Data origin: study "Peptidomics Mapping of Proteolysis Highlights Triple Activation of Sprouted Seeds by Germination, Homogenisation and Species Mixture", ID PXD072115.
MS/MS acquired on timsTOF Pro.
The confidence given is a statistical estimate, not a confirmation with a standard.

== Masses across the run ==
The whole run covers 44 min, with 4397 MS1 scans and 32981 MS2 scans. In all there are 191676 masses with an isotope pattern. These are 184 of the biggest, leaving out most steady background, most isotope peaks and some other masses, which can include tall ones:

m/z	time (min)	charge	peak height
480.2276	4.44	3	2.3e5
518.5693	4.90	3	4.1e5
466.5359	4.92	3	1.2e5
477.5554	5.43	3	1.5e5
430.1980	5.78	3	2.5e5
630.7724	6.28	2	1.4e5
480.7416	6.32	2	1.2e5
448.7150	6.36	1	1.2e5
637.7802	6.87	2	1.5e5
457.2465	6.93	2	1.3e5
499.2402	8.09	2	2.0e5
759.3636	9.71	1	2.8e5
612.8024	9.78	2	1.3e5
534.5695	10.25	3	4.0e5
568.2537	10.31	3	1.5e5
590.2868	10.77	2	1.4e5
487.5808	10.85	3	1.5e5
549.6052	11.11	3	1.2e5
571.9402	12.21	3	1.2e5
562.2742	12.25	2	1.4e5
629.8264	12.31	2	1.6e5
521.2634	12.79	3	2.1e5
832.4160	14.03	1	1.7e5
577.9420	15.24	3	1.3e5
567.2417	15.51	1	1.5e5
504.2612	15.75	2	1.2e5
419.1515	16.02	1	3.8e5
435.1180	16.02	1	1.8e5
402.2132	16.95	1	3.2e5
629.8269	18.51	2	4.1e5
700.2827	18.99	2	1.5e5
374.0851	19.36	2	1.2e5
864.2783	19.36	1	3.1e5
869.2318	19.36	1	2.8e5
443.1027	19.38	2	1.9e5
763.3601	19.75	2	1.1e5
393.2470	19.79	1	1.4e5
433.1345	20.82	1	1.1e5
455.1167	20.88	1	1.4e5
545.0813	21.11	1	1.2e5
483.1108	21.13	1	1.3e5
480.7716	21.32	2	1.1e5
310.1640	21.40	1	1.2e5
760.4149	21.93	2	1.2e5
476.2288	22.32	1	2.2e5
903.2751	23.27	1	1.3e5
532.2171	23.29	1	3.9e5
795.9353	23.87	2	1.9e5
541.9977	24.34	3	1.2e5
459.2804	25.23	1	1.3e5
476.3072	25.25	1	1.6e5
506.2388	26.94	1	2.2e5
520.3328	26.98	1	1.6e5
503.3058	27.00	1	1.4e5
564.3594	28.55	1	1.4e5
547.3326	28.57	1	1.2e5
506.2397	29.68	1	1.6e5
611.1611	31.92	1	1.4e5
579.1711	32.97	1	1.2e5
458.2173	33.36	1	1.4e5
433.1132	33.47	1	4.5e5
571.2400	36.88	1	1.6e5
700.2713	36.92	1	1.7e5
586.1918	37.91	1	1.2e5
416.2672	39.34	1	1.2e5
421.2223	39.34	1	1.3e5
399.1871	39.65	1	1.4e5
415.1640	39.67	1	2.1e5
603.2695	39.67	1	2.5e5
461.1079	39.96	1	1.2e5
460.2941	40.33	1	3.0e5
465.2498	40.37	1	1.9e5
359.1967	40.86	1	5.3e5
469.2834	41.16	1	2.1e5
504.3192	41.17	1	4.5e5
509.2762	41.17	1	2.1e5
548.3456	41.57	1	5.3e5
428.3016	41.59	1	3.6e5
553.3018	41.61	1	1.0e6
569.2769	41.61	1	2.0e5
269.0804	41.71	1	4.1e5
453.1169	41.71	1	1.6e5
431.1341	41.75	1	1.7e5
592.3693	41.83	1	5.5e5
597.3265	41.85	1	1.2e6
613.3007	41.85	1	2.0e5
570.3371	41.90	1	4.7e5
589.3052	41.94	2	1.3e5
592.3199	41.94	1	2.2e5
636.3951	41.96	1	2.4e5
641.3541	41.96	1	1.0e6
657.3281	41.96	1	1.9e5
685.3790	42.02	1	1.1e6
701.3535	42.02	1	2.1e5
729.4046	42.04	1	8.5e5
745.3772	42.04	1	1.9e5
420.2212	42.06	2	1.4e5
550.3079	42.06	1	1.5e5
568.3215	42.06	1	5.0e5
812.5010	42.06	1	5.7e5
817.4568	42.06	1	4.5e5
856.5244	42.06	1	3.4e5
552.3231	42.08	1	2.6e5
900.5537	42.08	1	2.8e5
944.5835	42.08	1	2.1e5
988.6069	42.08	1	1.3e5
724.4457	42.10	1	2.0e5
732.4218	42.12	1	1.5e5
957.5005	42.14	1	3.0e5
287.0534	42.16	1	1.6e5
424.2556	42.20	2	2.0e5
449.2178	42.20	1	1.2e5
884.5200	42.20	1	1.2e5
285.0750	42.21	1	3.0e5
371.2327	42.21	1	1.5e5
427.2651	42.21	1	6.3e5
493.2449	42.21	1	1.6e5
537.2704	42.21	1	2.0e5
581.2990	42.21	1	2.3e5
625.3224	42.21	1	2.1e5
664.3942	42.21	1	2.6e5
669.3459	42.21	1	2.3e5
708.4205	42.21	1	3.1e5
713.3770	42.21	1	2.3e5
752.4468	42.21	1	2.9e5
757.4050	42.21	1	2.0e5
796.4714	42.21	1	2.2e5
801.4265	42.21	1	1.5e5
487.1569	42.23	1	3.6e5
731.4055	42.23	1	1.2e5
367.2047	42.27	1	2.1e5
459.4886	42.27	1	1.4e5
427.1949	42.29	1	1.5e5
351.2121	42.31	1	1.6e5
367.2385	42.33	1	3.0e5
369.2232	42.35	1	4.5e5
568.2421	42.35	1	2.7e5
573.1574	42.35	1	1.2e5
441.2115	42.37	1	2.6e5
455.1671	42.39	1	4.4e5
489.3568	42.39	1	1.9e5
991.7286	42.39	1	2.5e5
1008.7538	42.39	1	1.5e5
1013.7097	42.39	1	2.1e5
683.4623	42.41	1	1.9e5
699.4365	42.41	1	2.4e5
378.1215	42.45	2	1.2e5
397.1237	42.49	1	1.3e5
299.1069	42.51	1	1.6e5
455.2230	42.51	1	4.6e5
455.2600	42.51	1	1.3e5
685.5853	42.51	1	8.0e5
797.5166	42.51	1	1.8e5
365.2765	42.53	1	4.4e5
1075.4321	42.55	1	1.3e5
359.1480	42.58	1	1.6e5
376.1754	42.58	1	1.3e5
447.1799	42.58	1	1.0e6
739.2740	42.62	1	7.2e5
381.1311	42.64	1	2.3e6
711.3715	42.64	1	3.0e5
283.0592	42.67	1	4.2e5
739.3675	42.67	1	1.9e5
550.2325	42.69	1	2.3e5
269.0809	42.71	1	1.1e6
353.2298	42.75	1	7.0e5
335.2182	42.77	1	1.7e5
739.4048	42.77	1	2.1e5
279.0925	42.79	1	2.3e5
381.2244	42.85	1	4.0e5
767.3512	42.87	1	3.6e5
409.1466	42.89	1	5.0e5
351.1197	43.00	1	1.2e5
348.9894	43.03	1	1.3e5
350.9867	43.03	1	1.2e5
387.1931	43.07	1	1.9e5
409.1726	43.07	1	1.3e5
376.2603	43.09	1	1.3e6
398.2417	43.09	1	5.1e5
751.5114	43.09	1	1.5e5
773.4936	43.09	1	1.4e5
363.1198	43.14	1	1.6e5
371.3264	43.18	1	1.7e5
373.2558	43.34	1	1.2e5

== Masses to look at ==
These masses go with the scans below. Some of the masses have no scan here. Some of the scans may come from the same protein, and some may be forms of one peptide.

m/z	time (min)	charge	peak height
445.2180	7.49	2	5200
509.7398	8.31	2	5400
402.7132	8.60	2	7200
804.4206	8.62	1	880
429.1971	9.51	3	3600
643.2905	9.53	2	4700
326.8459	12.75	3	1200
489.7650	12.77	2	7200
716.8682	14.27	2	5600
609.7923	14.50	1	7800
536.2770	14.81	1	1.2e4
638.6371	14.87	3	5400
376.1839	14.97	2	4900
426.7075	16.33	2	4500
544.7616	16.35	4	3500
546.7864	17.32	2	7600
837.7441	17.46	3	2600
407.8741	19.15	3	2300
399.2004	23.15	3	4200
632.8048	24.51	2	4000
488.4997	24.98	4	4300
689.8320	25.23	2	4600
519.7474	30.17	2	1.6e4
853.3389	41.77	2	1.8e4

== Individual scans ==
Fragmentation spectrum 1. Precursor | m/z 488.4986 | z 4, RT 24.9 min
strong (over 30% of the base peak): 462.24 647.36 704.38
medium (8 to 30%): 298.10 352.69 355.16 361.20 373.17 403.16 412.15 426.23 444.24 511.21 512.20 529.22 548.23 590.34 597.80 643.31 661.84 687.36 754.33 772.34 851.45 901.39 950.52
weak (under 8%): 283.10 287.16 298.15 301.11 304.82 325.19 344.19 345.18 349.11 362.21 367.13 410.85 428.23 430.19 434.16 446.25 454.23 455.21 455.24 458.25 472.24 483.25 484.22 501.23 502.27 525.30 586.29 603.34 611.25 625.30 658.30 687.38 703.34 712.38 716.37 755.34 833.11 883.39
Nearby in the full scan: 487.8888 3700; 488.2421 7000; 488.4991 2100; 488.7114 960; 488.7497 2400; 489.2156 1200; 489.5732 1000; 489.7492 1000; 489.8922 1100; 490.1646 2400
Fragment matches: 361.20 [y2], 462.24 [y3], 590.34 [y4], 647.36 [y5], 704.38 [y6], 352.69 [y6²⁺], 851.45 [y7], 426.23 [y7²⁺], 950.52 [y8], 597.80 [y10²⁺], 661.84 [y11²⁺], 529.22 [b5], 287.16 [y4-NH3²⁺], 687.36 [y6-NH3], 511.21 [b5-H2O], 643.31 [b12-H2O²⁺], 501.23 [a5], 283.10 [GEN-H2O internal], 301.11 [GEN internal], 344.19 [GGKT internal], 355.16 [KDE-H2O internal], 373.17 [KDE internal], 472.24 [VKDE internal]
Peptide: VEGENVKDEVFGGKTWR selected as M+1
Assignment confidence: 99%

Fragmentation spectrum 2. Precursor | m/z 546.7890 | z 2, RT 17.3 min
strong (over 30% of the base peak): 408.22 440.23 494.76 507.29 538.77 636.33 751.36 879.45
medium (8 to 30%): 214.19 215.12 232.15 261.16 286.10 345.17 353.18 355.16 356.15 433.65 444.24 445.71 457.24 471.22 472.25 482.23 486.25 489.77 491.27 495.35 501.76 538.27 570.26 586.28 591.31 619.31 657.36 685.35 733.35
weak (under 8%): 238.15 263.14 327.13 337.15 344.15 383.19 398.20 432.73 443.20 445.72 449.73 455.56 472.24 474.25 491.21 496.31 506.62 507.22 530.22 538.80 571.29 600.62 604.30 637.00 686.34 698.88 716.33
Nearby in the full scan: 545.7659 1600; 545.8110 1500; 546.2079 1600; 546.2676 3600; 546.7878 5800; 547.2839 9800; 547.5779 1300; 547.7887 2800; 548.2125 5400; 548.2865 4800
Fragment matches: 261.16 [y3], 408.22 [y4], 507.29 [y5], 636.33 [y6], 751.36 [y7], 879.45 [y8], 440.23 [y8²⁺], 489.77 [y9²⁺], 457.24 [b4], 586.28 [b5], 685.35 [b6], 619.31 [y6-NH3], 733.35 [y7-H2O], 657.36 [a6], 538.27 [prec-NH3²⁺], 491.21 [DEVF internal]
Peptide: NVKDEVFGGK
Assignment confidence: 99%

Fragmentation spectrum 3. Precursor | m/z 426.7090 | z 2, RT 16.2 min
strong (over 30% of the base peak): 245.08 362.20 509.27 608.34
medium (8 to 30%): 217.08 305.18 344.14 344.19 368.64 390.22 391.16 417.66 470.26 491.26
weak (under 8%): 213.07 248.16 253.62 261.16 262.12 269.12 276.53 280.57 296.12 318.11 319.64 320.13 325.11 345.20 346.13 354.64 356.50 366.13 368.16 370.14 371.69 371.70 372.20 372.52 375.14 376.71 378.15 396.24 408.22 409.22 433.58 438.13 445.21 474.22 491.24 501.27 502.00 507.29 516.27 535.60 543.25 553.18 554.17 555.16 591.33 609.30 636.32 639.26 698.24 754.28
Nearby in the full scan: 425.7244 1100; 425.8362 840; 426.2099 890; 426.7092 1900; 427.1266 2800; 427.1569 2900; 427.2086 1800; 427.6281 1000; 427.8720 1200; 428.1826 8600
Fragment matches: 248.16 [y2], 305.18 [y3], 362.20 [y4], 509.27 [y5], 608.34 [y6], 245.08 [b2], 344.14 [b3], 344.19 [y4-H2O], 491.26 [y5-H2O], 217.08 [a2], 262.12 [FGG internal], 390.22 [FGGK internal]
Peptide: DEVFGGKT
Assignment confidence: 99%

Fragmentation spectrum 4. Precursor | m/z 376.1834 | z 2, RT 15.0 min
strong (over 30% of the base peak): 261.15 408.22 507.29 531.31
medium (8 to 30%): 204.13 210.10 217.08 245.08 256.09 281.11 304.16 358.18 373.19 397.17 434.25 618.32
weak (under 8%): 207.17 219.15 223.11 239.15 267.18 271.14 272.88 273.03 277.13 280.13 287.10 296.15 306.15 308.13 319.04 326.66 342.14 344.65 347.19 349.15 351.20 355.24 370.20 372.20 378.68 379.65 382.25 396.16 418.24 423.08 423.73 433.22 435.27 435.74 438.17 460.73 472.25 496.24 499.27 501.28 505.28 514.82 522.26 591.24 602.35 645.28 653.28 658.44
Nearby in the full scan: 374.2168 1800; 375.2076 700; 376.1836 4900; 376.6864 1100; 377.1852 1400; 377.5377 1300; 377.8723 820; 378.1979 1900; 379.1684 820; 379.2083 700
Relative to scan 3, the neutral mass is about 101.05 Da lighter. Shared peaks include that scan's b2. Moved by the same mass: that scan's y3 to 204.13 (y2 here), y4 to 261.15 (y3 here), y5 to 408.22 (y4 here), y6 to 507.29 (y5 here).
Fragment matches: 204.13 [y2], 261.15 [y3], 408.22 [y4], 507.29 [y5], 245.08 [b2], 618.32 [y6-H2O], 217.08 [a2]
Peptide: DEVFGGK
Assignment confidence: 98%

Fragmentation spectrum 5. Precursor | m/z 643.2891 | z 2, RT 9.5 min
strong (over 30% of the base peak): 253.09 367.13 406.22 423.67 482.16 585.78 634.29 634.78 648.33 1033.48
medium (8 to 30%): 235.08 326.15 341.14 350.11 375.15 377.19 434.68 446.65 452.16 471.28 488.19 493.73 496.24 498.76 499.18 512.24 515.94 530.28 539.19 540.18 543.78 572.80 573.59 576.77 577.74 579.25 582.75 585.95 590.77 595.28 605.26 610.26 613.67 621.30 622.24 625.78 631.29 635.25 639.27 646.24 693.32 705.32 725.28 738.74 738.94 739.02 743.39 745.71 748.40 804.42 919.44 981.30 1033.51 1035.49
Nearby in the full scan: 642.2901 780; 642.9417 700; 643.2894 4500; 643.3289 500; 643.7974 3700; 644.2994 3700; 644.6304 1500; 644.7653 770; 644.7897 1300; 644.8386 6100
Fragment matches: 648.33 [y6], 804.42 [y8], 919.44 [y9], 1033.48 [y10], 585.78 [y11²⁺], 253.09 [b2], 367.13 [b3], 482.16 [b4], 539.19 [b5], 725.28 [b7], 631.29 [y6-NH3], 576.77 [y11-H2O²⁺], 235.08 [b2-H2O], 350.11 [b3-NH3], 634.29 [prec-H2O²⁺], 634.78 [prec-NH3²⁺], 375.15 [STGE internal]
Peptide: DHNDGVSTGEVR
Assignment confidence: 99%

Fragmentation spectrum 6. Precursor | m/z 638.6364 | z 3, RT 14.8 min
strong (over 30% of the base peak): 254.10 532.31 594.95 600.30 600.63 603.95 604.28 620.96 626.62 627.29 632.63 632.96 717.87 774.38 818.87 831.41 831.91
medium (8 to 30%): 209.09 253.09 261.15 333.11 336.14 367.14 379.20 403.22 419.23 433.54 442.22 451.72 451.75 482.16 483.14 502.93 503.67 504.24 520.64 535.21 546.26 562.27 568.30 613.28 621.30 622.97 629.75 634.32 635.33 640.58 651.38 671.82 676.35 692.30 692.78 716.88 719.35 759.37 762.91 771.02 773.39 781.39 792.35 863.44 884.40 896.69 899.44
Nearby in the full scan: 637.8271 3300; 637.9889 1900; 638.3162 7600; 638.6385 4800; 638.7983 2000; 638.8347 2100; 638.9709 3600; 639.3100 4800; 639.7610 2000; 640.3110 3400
Relative to scan 5, the neutral mass is about 628.32 Da heavier. Recurring here: that scan's b2, b3 and b4.
Fragment matches: 261.15 [y2], 419.23 [y4], 532.31 [y5], 451.75 [y8²⁺], 716.88 [y14²⁺], 774.38 [y15²⁺], 831.41 [y16²⁺], 600.30 [y17³⁺], 253.09 [b2], 367.14 [b3], 482.16 [b4], 884.40 [b17²⁺], 818.87 [b16-NH3²⁺], 632.63 [prec-H2O³⁺], 632.96 [prec-NH3³⁺], 600.63 [y17³⁺ M+1], 831.91 [y16²⁺ M+1]
Peptide: DHNDGVSTGEVRDISANK
Assignment confidence: 90%

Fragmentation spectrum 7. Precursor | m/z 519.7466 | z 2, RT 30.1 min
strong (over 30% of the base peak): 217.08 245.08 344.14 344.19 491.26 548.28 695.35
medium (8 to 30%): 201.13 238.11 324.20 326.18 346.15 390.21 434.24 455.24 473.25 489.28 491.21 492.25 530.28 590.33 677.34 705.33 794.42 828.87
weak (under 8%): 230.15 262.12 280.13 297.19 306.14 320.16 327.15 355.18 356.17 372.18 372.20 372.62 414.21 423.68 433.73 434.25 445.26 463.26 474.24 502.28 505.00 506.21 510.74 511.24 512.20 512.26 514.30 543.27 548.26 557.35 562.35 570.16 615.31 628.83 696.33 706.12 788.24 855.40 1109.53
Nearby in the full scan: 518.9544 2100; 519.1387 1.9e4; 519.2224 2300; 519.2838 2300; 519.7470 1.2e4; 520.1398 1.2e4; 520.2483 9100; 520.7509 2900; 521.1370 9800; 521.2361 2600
Against scan 3, this peptide measures about 186.08 Da heavier. Shared peaks include scan 3's b2 and b3. Moved by the same mass: that scan's y2 to 434.24 (y3 here), y3 to 491.26 (y4 here), y4 to 548.28 (y5 here), y5 to 695.35 (y6 here), y6 to 794.42 (y7 here).
Fragment matches: 306.14 [y2], 434.24 [y3], 491.26 [y4], 548.28 [y5], 695.35 [y6], 794.42 [y7], 245.08 [b2], 344.14 [b3], 491.21 [b4], 473.25 [y4-H2O], 474.24 [y4-NH3], 530.28 [y5-H2O], 677.34 [y6-H2O], 217.08 [a2], 510.74 [prec-H2O²⁺], 511.24 [prec-NH3²⁺], 262.12 [FGG internal], 344.19 [GGKT internal], 390.21 [FGGK internal]
Peptide: DEVFGGKTW
Assignment confidence: 99%

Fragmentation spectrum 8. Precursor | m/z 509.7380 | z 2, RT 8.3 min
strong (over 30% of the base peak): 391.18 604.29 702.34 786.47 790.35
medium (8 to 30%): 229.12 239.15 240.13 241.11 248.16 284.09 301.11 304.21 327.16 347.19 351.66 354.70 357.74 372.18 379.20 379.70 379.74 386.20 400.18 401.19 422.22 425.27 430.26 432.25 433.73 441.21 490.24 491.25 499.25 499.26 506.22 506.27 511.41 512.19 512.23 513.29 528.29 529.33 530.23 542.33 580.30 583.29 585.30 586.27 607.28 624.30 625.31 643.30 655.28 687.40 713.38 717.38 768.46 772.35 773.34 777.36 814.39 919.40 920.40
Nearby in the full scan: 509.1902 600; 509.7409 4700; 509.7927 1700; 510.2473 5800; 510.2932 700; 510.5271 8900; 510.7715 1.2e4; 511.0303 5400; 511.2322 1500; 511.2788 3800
Fragment matches: 391.18 [y3], 604.29 [y5], 790.35 [y7], 919.40 [y8], 229.12 [b2], 772.35 [y7-H2O], 512.19 [b5-NH3], 400.18 [GENV internal], 920.40 [y8 M+1]
Peptide: VEGENVKDE
Assignment confidence: 99%

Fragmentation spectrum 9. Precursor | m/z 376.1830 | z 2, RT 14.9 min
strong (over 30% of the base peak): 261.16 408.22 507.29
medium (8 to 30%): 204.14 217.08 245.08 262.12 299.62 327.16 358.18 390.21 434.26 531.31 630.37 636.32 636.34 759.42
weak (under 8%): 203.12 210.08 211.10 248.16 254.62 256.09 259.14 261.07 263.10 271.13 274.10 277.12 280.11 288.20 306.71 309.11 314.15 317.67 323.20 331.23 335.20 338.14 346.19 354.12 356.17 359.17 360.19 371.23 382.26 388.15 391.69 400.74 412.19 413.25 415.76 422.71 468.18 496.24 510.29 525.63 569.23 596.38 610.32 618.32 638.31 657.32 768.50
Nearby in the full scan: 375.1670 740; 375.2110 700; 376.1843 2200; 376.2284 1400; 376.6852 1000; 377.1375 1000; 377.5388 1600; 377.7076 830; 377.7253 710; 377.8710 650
Same precursor as scan 4 and at about the same time. Shared peaks include scan 4's b2, y2, y3, y4 and y5.
Fragment matches: 204.14 [y2], 261.16 [y3], 408.22 [y4], 507.29 [y5], 636.34 [y6], 245.08 [b2], 390.21 [y4-H2O], 618.32 [y6-H2O], 217.08 [a2]
Peptide: DEVFGGK
Assignment confidence: 99%

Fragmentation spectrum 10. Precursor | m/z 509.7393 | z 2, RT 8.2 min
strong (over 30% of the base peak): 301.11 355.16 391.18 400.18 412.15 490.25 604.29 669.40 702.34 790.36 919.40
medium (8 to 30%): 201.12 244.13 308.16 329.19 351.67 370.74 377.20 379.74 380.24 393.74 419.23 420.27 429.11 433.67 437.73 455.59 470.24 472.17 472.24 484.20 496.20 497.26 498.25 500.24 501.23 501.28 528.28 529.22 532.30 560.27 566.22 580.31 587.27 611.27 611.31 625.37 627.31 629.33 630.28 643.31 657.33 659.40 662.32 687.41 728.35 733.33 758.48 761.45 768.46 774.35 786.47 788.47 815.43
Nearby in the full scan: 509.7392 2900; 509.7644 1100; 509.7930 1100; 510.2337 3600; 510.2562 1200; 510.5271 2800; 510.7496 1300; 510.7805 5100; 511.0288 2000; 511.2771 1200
Same precursor as scan 8 and at about the same time. Shared peaks include scan 8's y3, y5, y7 and y8.
Fragment matches: 391.18 [y3], 490.25 [y4], 604.29 [y5], 733.33 [y6], 790.36 [y7], 919.40 [y8], 529.22 [b5], 472.24 [y4-H2O], 587.27 [y5-NH3], 611.27 [b6-NH3], 201.12 [a2], 501.23 [prec-NH3²⁺], 301.11 [GEN internal], 400.18 [GENV internal]
Peptide: VEGENVKDE
Assignment confidence: 99%

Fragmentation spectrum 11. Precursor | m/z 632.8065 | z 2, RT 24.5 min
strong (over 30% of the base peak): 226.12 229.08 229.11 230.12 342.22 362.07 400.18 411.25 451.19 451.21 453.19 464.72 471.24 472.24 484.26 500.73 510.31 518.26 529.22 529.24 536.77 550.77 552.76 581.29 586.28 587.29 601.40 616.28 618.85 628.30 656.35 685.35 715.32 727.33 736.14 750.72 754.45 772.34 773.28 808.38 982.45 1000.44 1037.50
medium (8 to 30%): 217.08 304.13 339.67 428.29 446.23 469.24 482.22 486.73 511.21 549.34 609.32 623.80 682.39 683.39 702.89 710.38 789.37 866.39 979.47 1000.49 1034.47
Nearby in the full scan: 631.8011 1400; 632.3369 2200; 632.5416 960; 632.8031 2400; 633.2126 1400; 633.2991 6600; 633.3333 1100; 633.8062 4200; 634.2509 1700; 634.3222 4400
Fragment matches: 979.47 [y8], 229.11 [b2], 529.22 [b5], 628.30 [b6], 1000.44 [b9], 500.73 [b9²⁺], 511.21 [b5-H2O], 982.45 [b9-H2O], 623.80 [prec-H2O²⁺]
Peptide: VEGENVKDEVF
Assignment confidence: 60%

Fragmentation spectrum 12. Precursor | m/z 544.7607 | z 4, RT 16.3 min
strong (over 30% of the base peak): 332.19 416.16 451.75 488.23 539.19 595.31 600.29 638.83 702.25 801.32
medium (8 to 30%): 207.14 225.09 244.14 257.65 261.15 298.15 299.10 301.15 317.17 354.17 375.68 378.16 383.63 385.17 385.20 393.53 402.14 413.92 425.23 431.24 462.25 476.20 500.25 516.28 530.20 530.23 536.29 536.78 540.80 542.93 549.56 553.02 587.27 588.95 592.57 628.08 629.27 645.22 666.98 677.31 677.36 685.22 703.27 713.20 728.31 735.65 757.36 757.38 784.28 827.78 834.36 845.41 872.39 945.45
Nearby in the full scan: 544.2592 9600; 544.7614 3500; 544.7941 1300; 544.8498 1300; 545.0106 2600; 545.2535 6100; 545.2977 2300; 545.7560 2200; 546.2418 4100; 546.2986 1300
Against scan 6, this peptide measures about 262.13 Da heavier. Shared peaks include that scan's y2, y8²⁺ and y17³⁺. Shifted by that mass: scan 6's b3 to 629.27 (b5 here).
Fragment matches: 261.15 [y2], 332.19 [y3], 451.75 [y8²⁺], 516.28 [y9²⁺], 595.31 [y11²⁺], 638.83 [y12²⁺], 600.29 [y17³⁺], 378.16 [b3], 629.27 [b5], 801.32 [b7], 677.31 [b19³⁺], 257.65 [y5-H2O²⁺], 784.28 [b7-NH3], 500.25 [EVRD internal], 530.20 [YDHN internal]
Peptide: VYDHNDGVSTGEVRDISANK
Assignment confidence: 99%

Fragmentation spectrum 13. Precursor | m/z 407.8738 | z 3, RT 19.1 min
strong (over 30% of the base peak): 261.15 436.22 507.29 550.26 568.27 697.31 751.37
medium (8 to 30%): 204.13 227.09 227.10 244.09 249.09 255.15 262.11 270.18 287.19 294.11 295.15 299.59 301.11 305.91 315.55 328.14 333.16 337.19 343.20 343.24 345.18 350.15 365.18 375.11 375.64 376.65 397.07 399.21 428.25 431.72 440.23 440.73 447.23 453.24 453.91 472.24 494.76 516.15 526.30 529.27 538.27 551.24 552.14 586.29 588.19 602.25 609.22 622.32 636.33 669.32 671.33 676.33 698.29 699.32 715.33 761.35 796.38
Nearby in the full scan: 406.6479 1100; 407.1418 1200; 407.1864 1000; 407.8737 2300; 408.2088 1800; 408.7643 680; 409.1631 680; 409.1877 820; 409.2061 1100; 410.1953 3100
Against scan 2, this peptide measures about 129.04 Da heavier. The peaks in common include that scan's y3, y5, y6, y7 and y8²⁺. Moved by the same mass: scan 2's b4 to 586.29 (b5 here), b5 to 715.33 (b6 here).
Fragment matches: 204.13 [y2], 261.15 [y3], 507.29 [y5], 636.33 [y6], 751.37 [y7], 440.23 [y8²⁺], 244.09 [b2], 586.29 [b5], 715.33 [b6], 431.72 [y8-NH3²⁺], 538.27 [y10-NH3²⁺], 453.24 [b4-H2O], 568.27 [b5-H2O], 697.31 [b6-H2O], 698.29 [b6-NH3], 796.38 [b7-H2O], 472.24 [b8-H2O²⁺], 343.20 [VKD internal]
Peptide: ENVKDEVFGGK
Assignment confidence: 99%

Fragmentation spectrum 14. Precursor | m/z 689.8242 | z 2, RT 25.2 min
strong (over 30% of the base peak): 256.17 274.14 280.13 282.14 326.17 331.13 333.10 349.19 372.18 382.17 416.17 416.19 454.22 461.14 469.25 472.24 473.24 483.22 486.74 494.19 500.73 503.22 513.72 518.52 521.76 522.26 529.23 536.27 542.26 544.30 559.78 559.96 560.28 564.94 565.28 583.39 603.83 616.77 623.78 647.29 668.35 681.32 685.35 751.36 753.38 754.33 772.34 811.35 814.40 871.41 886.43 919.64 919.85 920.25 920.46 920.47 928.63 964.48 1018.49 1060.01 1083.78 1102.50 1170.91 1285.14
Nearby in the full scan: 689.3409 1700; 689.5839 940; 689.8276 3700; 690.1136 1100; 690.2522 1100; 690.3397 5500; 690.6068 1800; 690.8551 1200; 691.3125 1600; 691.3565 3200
Against scan 10, this peptide measures about 360.17 Da heavier. The peaks in common include scan 10's b5. Moved by the same mass: that scan's y3 to 751.36 (y7 here), y5 to 964.48 (y9 here).
Fragment matches: 280.13 [y3], 751.36 [y7], 964.48 [y9], 529.23 [b5], 871.41 [b8], 500.73 [b9²⁺], 681.32 [prec-NH3²⁺]
Peptide: VEGENVKDEVFGG
Assignment confidence: 99%

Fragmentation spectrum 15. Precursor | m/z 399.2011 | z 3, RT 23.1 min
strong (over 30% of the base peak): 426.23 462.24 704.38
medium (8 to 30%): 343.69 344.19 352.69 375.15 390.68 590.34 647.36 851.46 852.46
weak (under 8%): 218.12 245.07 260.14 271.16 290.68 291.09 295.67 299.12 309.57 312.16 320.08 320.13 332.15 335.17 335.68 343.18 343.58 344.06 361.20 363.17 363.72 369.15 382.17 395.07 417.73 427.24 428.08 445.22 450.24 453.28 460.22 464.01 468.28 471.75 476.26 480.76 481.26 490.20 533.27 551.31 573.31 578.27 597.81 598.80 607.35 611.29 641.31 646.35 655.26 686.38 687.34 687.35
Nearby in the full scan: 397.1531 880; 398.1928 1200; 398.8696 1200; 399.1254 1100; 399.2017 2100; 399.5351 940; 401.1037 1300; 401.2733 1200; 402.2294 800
Fragment matches: 361.20 [y2], 462.24 [y3], 590.34 [y4], 295.67 [y4²⁺], 647.36 [y5], 704.38 [y6], 352.69 [y6²⁺], 426.23 [y7²⁺], 245.07 [b2], 445.22 [y3-NH3], 573.31 [y4-NH3], 686.38 [y6-H2O], 687.35 [y6-NH3], 343.69 [y6-H2O²⁺], 344.19 [GGKT internal]
Peptide: DEVFGGKTWR selected as M+1
Assignment confidence: 99%

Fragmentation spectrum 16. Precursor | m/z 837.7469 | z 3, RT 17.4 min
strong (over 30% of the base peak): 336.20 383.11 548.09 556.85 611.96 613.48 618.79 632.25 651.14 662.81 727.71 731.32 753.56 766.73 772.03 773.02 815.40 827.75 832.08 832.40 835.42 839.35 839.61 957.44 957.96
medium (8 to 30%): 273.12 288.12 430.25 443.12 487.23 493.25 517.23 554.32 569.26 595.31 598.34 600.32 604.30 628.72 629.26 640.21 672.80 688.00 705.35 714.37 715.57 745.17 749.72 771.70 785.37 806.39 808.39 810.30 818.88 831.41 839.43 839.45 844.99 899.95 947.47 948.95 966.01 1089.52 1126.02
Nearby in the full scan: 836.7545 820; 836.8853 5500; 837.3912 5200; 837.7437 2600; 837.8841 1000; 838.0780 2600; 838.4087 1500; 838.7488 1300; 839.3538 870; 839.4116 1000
Fragment matches: 595.31 [y11²⁺], 831.41 [y16²⁺], 899.95 [y17²⁺], 957.44 [y18²⁺], 771.70 [y21³⁺], 336.20 [b3], 598.34 [b5], 1126.02 [b21²⁺], 948.95 [y18-NH3²⁺], 832.40 [b7-H2O], 832.08 [prec-NH3³⁺], 772.03 [y21³⁺ M+1]
Peptide: VVHVYDHNDGVSTGEVRDISANK
Assignment confidence: 80%

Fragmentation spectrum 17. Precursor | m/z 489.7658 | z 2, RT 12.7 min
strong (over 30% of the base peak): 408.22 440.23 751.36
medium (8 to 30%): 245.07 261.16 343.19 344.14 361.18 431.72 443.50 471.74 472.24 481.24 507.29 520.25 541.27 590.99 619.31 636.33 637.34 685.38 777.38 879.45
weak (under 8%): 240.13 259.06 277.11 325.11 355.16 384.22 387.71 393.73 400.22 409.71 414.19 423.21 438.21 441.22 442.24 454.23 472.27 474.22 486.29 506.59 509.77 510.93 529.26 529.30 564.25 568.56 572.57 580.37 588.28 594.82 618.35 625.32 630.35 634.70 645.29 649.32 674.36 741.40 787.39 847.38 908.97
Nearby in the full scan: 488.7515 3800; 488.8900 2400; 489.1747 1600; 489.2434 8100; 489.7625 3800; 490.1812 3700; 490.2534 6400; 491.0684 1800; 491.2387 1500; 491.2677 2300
Relative to scan 2, this peptide measures about 114.05 Da lighter. Recurring here: that scan's y4, y5, y6, y7, y8 and y8²⁺. Shifted by that mass: scan 2's b5 to 472.24 (b4 here).
Fragment matches: 408.22 [y4], 507.29 [y5], 636.33 [y6], 751.36 [y7], 879.45 [y8], 440.23 [y8²⁺], 472.24 [b4], 619.31 [y6-NH3], 431.72 [y8-NH3²⁺], 454.23 [b4-H2O], 245.07 [DE internal], 344.14 [DEV internal]
Peptide: VKDEVFGGK
Assignment confidence: 99%

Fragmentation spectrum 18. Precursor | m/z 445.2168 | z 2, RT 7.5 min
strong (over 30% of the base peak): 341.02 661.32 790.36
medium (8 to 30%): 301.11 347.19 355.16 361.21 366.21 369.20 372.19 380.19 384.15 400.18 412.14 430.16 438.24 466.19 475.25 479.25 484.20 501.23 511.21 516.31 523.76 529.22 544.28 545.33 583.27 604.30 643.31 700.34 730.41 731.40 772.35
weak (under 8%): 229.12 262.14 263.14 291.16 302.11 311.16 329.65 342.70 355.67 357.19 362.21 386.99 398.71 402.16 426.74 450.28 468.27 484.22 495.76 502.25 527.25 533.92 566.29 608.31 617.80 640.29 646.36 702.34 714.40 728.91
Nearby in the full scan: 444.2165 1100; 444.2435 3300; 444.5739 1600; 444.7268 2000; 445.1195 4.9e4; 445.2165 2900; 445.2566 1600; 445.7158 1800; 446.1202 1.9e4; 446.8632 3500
Against scan 8, the neutral mass is about 129.04 Da lighter. Recurring here: that scan's b2. Moved by the same mass: that scan's y3 to 262.14 (y2 here), y5 to 475.25 (y4 here), y7 to 661.32 (y6 here), y8 to 790.36 (y7 here).
Fragment matches: 262.14 [y2], 361.21 [y3], 475.25 [y4], 604.30 [y5], 661.32 [y6], 790.36 [y7], 229.12 [b2], 529.22 [b5], 643.31 [y6-H2O], 772.35 [y7-H2O], 511.21 [b5-H2O], 501.23 [a5], 301.11 [GEN internal], 400.18 [GENV internal], 430.16 [EGEN internal]
Peptide: VEGENVKD
Assignment confidence: 99%

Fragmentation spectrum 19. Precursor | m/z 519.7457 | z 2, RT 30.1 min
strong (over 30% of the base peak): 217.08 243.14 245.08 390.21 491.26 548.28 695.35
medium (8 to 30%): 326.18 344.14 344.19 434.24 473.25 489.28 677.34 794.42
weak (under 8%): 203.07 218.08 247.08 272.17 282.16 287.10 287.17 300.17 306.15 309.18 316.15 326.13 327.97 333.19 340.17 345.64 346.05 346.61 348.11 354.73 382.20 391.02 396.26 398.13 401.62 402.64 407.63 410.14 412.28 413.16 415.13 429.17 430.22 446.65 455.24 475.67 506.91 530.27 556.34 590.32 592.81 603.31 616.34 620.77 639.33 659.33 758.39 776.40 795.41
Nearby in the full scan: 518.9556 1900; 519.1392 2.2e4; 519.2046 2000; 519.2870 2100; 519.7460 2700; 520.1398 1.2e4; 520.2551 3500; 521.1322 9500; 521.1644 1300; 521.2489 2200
The same precursor as scan 7 and at about the same time. Shared peaks include that scan's b2, b3, y2, y3, y4, y5, y6 and y7.
Fragment matches: 306.15 [y2], 434.24 [y3], 491.26 [y4], 548.28 [y5], 695.35 [y6], 794.42 [y7], 245.08 [b2], 344.14 [b3], 473.25 [y4-H2O], 530.27 [y5-H2O], 677.34 [y6-H2O], 776.40 [y7-H2O], 326.13 [b3-H2O], 217.08 [a2], 316.15 [a3], 243.14 [GGK internal], 344.19 [GGKT internal], 390.21 [FGGK internal]
Peptide: DEVFGGKTW
Assignment confidence: 99%

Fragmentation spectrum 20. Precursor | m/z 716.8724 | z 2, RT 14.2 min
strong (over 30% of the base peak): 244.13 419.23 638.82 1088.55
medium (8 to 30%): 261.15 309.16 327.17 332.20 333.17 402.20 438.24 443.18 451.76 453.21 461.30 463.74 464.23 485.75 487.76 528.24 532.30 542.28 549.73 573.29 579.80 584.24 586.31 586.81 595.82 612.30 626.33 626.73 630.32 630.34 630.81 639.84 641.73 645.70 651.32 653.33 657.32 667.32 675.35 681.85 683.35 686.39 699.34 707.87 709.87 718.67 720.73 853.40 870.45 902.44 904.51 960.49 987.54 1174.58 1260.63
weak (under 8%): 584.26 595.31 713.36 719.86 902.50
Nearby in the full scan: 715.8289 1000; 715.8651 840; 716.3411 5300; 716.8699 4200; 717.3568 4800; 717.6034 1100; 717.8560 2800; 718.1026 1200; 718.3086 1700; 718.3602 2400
Relative to scan 6, this peptide measures about 481.16 Da lighter. Shared peaks include that scan's y2, y4, y5 and y8²⁺.
Fragment matches: 261.15 [y2], 332.20 [y3], 419.23 [y4], 532.30 [y5], 902.50 [y8], 451.76 [y8²⁺], 1088.55 [y10], 595.31 [y11²⁺], 638.82 [y12²⁺], 244.13 [b3], 402.20 [b5], 630.32 [b7], 586.81 [b12²⁺], 586.31 [y11-H2O²⁺], 327.17 [b4-H2O], 612.30 [b7-H2O], 542.28 [b11-H2O²⁺], 707.87 [prec-H2O²⁺]
Peptide: GVSTGEVRDISANK
Assignment confidence: 99%

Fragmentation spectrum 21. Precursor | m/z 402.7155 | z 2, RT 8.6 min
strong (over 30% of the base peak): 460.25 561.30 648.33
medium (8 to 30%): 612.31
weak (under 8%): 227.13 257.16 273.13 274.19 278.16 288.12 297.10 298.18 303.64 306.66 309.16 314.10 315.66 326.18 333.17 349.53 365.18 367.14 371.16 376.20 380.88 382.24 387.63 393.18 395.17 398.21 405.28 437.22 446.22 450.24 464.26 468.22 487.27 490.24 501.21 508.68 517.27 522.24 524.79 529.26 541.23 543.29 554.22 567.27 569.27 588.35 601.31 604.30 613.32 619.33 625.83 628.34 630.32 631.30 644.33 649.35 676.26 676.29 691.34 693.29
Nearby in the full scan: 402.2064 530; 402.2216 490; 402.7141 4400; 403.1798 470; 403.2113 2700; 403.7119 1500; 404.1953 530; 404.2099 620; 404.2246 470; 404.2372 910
Fragment matches: 274.19 [y2], 460.25 [y4], 561.30 [y5], 648.33 [y6], 257.16 [y2-NH3], 543.29 [y5-H2O], 631.30 [y6-NH3], 315.66 [y6-H2O²⁺], 288.12 [TGE internal]
Peptide: GVSTGEVR
Assignment confidence: 99%

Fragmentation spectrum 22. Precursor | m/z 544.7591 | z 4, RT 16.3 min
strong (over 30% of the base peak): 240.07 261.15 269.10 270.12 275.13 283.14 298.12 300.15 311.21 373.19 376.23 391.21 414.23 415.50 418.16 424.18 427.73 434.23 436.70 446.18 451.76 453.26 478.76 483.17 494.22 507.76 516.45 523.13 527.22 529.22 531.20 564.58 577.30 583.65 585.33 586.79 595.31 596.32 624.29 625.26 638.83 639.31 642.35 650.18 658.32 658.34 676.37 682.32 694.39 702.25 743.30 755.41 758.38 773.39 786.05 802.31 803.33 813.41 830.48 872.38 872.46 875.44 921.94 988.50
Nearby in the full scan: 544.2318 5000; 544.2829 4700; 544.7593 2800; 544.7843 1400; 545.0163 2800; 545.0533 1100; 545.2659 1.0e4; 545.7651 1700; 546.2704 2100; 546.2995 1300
Same precursor as scan 12 and at about the same time. The peaks in common include scan 12's y2, y8²⁺, y11²⁺ and y12²⁺.
Fragment matches: 261.15 [y2], 451.76 [y8²⁺], 595.31 [y11²⁺], 638.83 [y12²⁺], 494.22 [b9²⁺], 639.31 [b18³⁺], 507.76 [y9-NH3²⁺], 586.79 [y11-NH3²⁺]
Peptide: VYDHNDGVSTGEVRDISANK
Assignment confidence: 55%

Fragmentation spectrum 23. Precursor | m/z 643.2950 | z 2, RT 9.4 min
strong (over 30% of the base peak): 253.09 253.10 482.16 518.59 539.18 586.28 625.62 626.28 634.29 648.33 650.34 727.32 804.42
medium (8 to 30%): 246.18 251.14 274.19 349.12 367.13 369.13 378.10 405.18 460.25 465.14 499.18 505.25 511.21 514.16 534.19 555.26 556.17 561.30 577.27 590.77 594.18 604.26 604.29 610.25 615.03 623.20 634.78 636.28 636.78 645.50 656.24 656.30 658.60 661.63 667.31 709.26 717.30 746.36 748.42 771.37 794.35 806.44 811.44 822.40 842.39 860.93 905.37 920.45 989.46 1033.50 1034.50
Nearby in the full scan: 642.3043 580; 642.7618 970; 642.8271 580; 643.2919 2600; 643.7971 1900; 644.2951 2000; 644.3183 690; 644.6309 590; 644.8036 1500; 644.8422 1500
The same precursor as scan 5 and at about the same time. Shared peaks include that scan's b2, b3, b4, b5, y6, y8 and y10.
Fragment matches: 274.19 [y2], 460.25 [y4], 561.30 [y5], 648.33 [y6], 804.42 [y8], 1033.50 [y10], 253.09 [b2], 367.13 [b3], 482.16 [b4], 539.18 [b5], 577.27 [y11-NH3²⁺], 349.12 [b3-H2O], 465.14 [b4-NH3], 634.29 [prec-H2O²⁺], 634.78 [prec-NH3²⁺], 1034.50 [y10 M+1]
Peptide: DHNDGVSTGEVR
Assignment confidence: 99%

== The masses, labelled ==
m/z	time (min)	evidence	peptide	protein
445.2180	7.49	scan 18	VEGENVKD	Late embryogenesis abundant protein At3g53040-like (A0A1S2Y0W2)
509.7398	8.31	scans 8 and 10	VEGENVKDE	Late embryogenesis abundant protein At3g53040-like (A0A1S2Y0W2)
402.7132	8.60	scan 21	GVSTGEVR	Late embryogenesis abundant protein At3g53040-like (A0A1S2Y0W2)
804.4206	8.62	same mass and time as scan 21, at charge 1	GVSTGEVR	Late embryogenesis abundant protein At3g53040-like (A0A1S2Y0W2)
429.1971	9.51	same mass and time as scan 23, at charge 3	DHNDGVSTGEVR	Late embryogenesis abundant protein At3g53040-like (A0A1S2Y0W2)
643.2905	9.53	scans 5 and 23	DHNDGVSTGEVR	Late embryogenesis abundant protein At3g53040-like (A0A1S2Y0W2)
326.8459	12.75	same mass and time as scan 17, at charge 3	VKDEVFGGK	Late embryogenesis abundant protein At3g53040-like (A0A1S2Y0W2)
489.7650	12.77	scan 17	VKDEVFGGK	Late embryogenesis abundant protein At3g53040-like (A0A1S2Y0W2)
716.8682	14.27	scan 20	GVSTGEVRDISANK	Late embryogenesis abundant protein At3g53040-like (A0A1S2Y0W2)
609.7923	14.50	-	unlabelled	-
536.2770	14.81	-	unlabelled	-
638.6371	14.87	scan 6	DHNDGVSTGEVRDISANK	Late embryogenesis abundant protein At3g53040-like (A0A1S2Y0W2)
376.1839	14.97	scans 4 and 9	DEVFGGK	Late embryogenesis abundant protein At3g53040-like (A0A1S2Y0W2)
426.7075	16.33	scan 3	DEVFGGKT	Late embryogenesis abundant protein At3g53040-like (A0A1S2Y0W2)
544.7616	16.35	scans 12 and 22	VYDHNDGVSTGEVRDISANK	Late embryogenesis abundant protein At3g53040-like (A0A1S2Y0W2)
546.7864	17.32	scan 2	NVKDEVFGGK	Late embryogenesis abundant protein At3g53040-like (A0A1S2Y0W2)
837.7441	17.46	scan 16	VVHVYDHNDGVSTGEVRDISANK (uncertain)	Late embryogenesis abundant protein At3g53040-like (A0A1S2Y0W2), if the peptide is right
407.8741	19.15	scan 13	ENVKDEVFGGK	Late embryogenesis abundant protein At3g53040-like (A0A1S2Y0W2)
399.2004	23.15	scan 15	DEVFGGKTWR selected as M+1	Late embryogenesis abundant protein At3g53040-like (A0A1S2Y0W2)
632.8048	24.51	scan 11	VEGENVKDEVF (uncertain)	Late embryogenesis abundant protein At3g53040-like (A0A1S2Y0W2), if the peptide is right
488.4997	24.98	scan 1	VEGENVKDEVFGGKTWR selected as M+1	Late embryogenesis abundant protein At3g53040-like (A0A1S2Y0W2)
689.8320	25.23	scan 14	VEGENVKDEVFGG	Late embryogenesis abundant protein At3g53040-like (A0A1S2Y0W2)
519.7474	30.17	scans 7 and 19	DEVFGGKTW	Late embryogenesis abundant protein At3g53040-like (A0A1S2Y0W2)
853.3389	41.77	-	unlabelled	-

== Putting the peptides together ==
- Scans 1, 2, 3, 4, 5, 6, 7, 8, 9, 10, 12, 13, 14, 15, 17, 18, 19, 20, 21 and 23: 16 peptides of Late embryogenesis abundant protein At3g53040-like (LOC101494467, A0A1S2Y0W2). These scans cover residues 72-91 and 216-232 of its 285 residues. Scans 11, 16 and 22 may belong here too.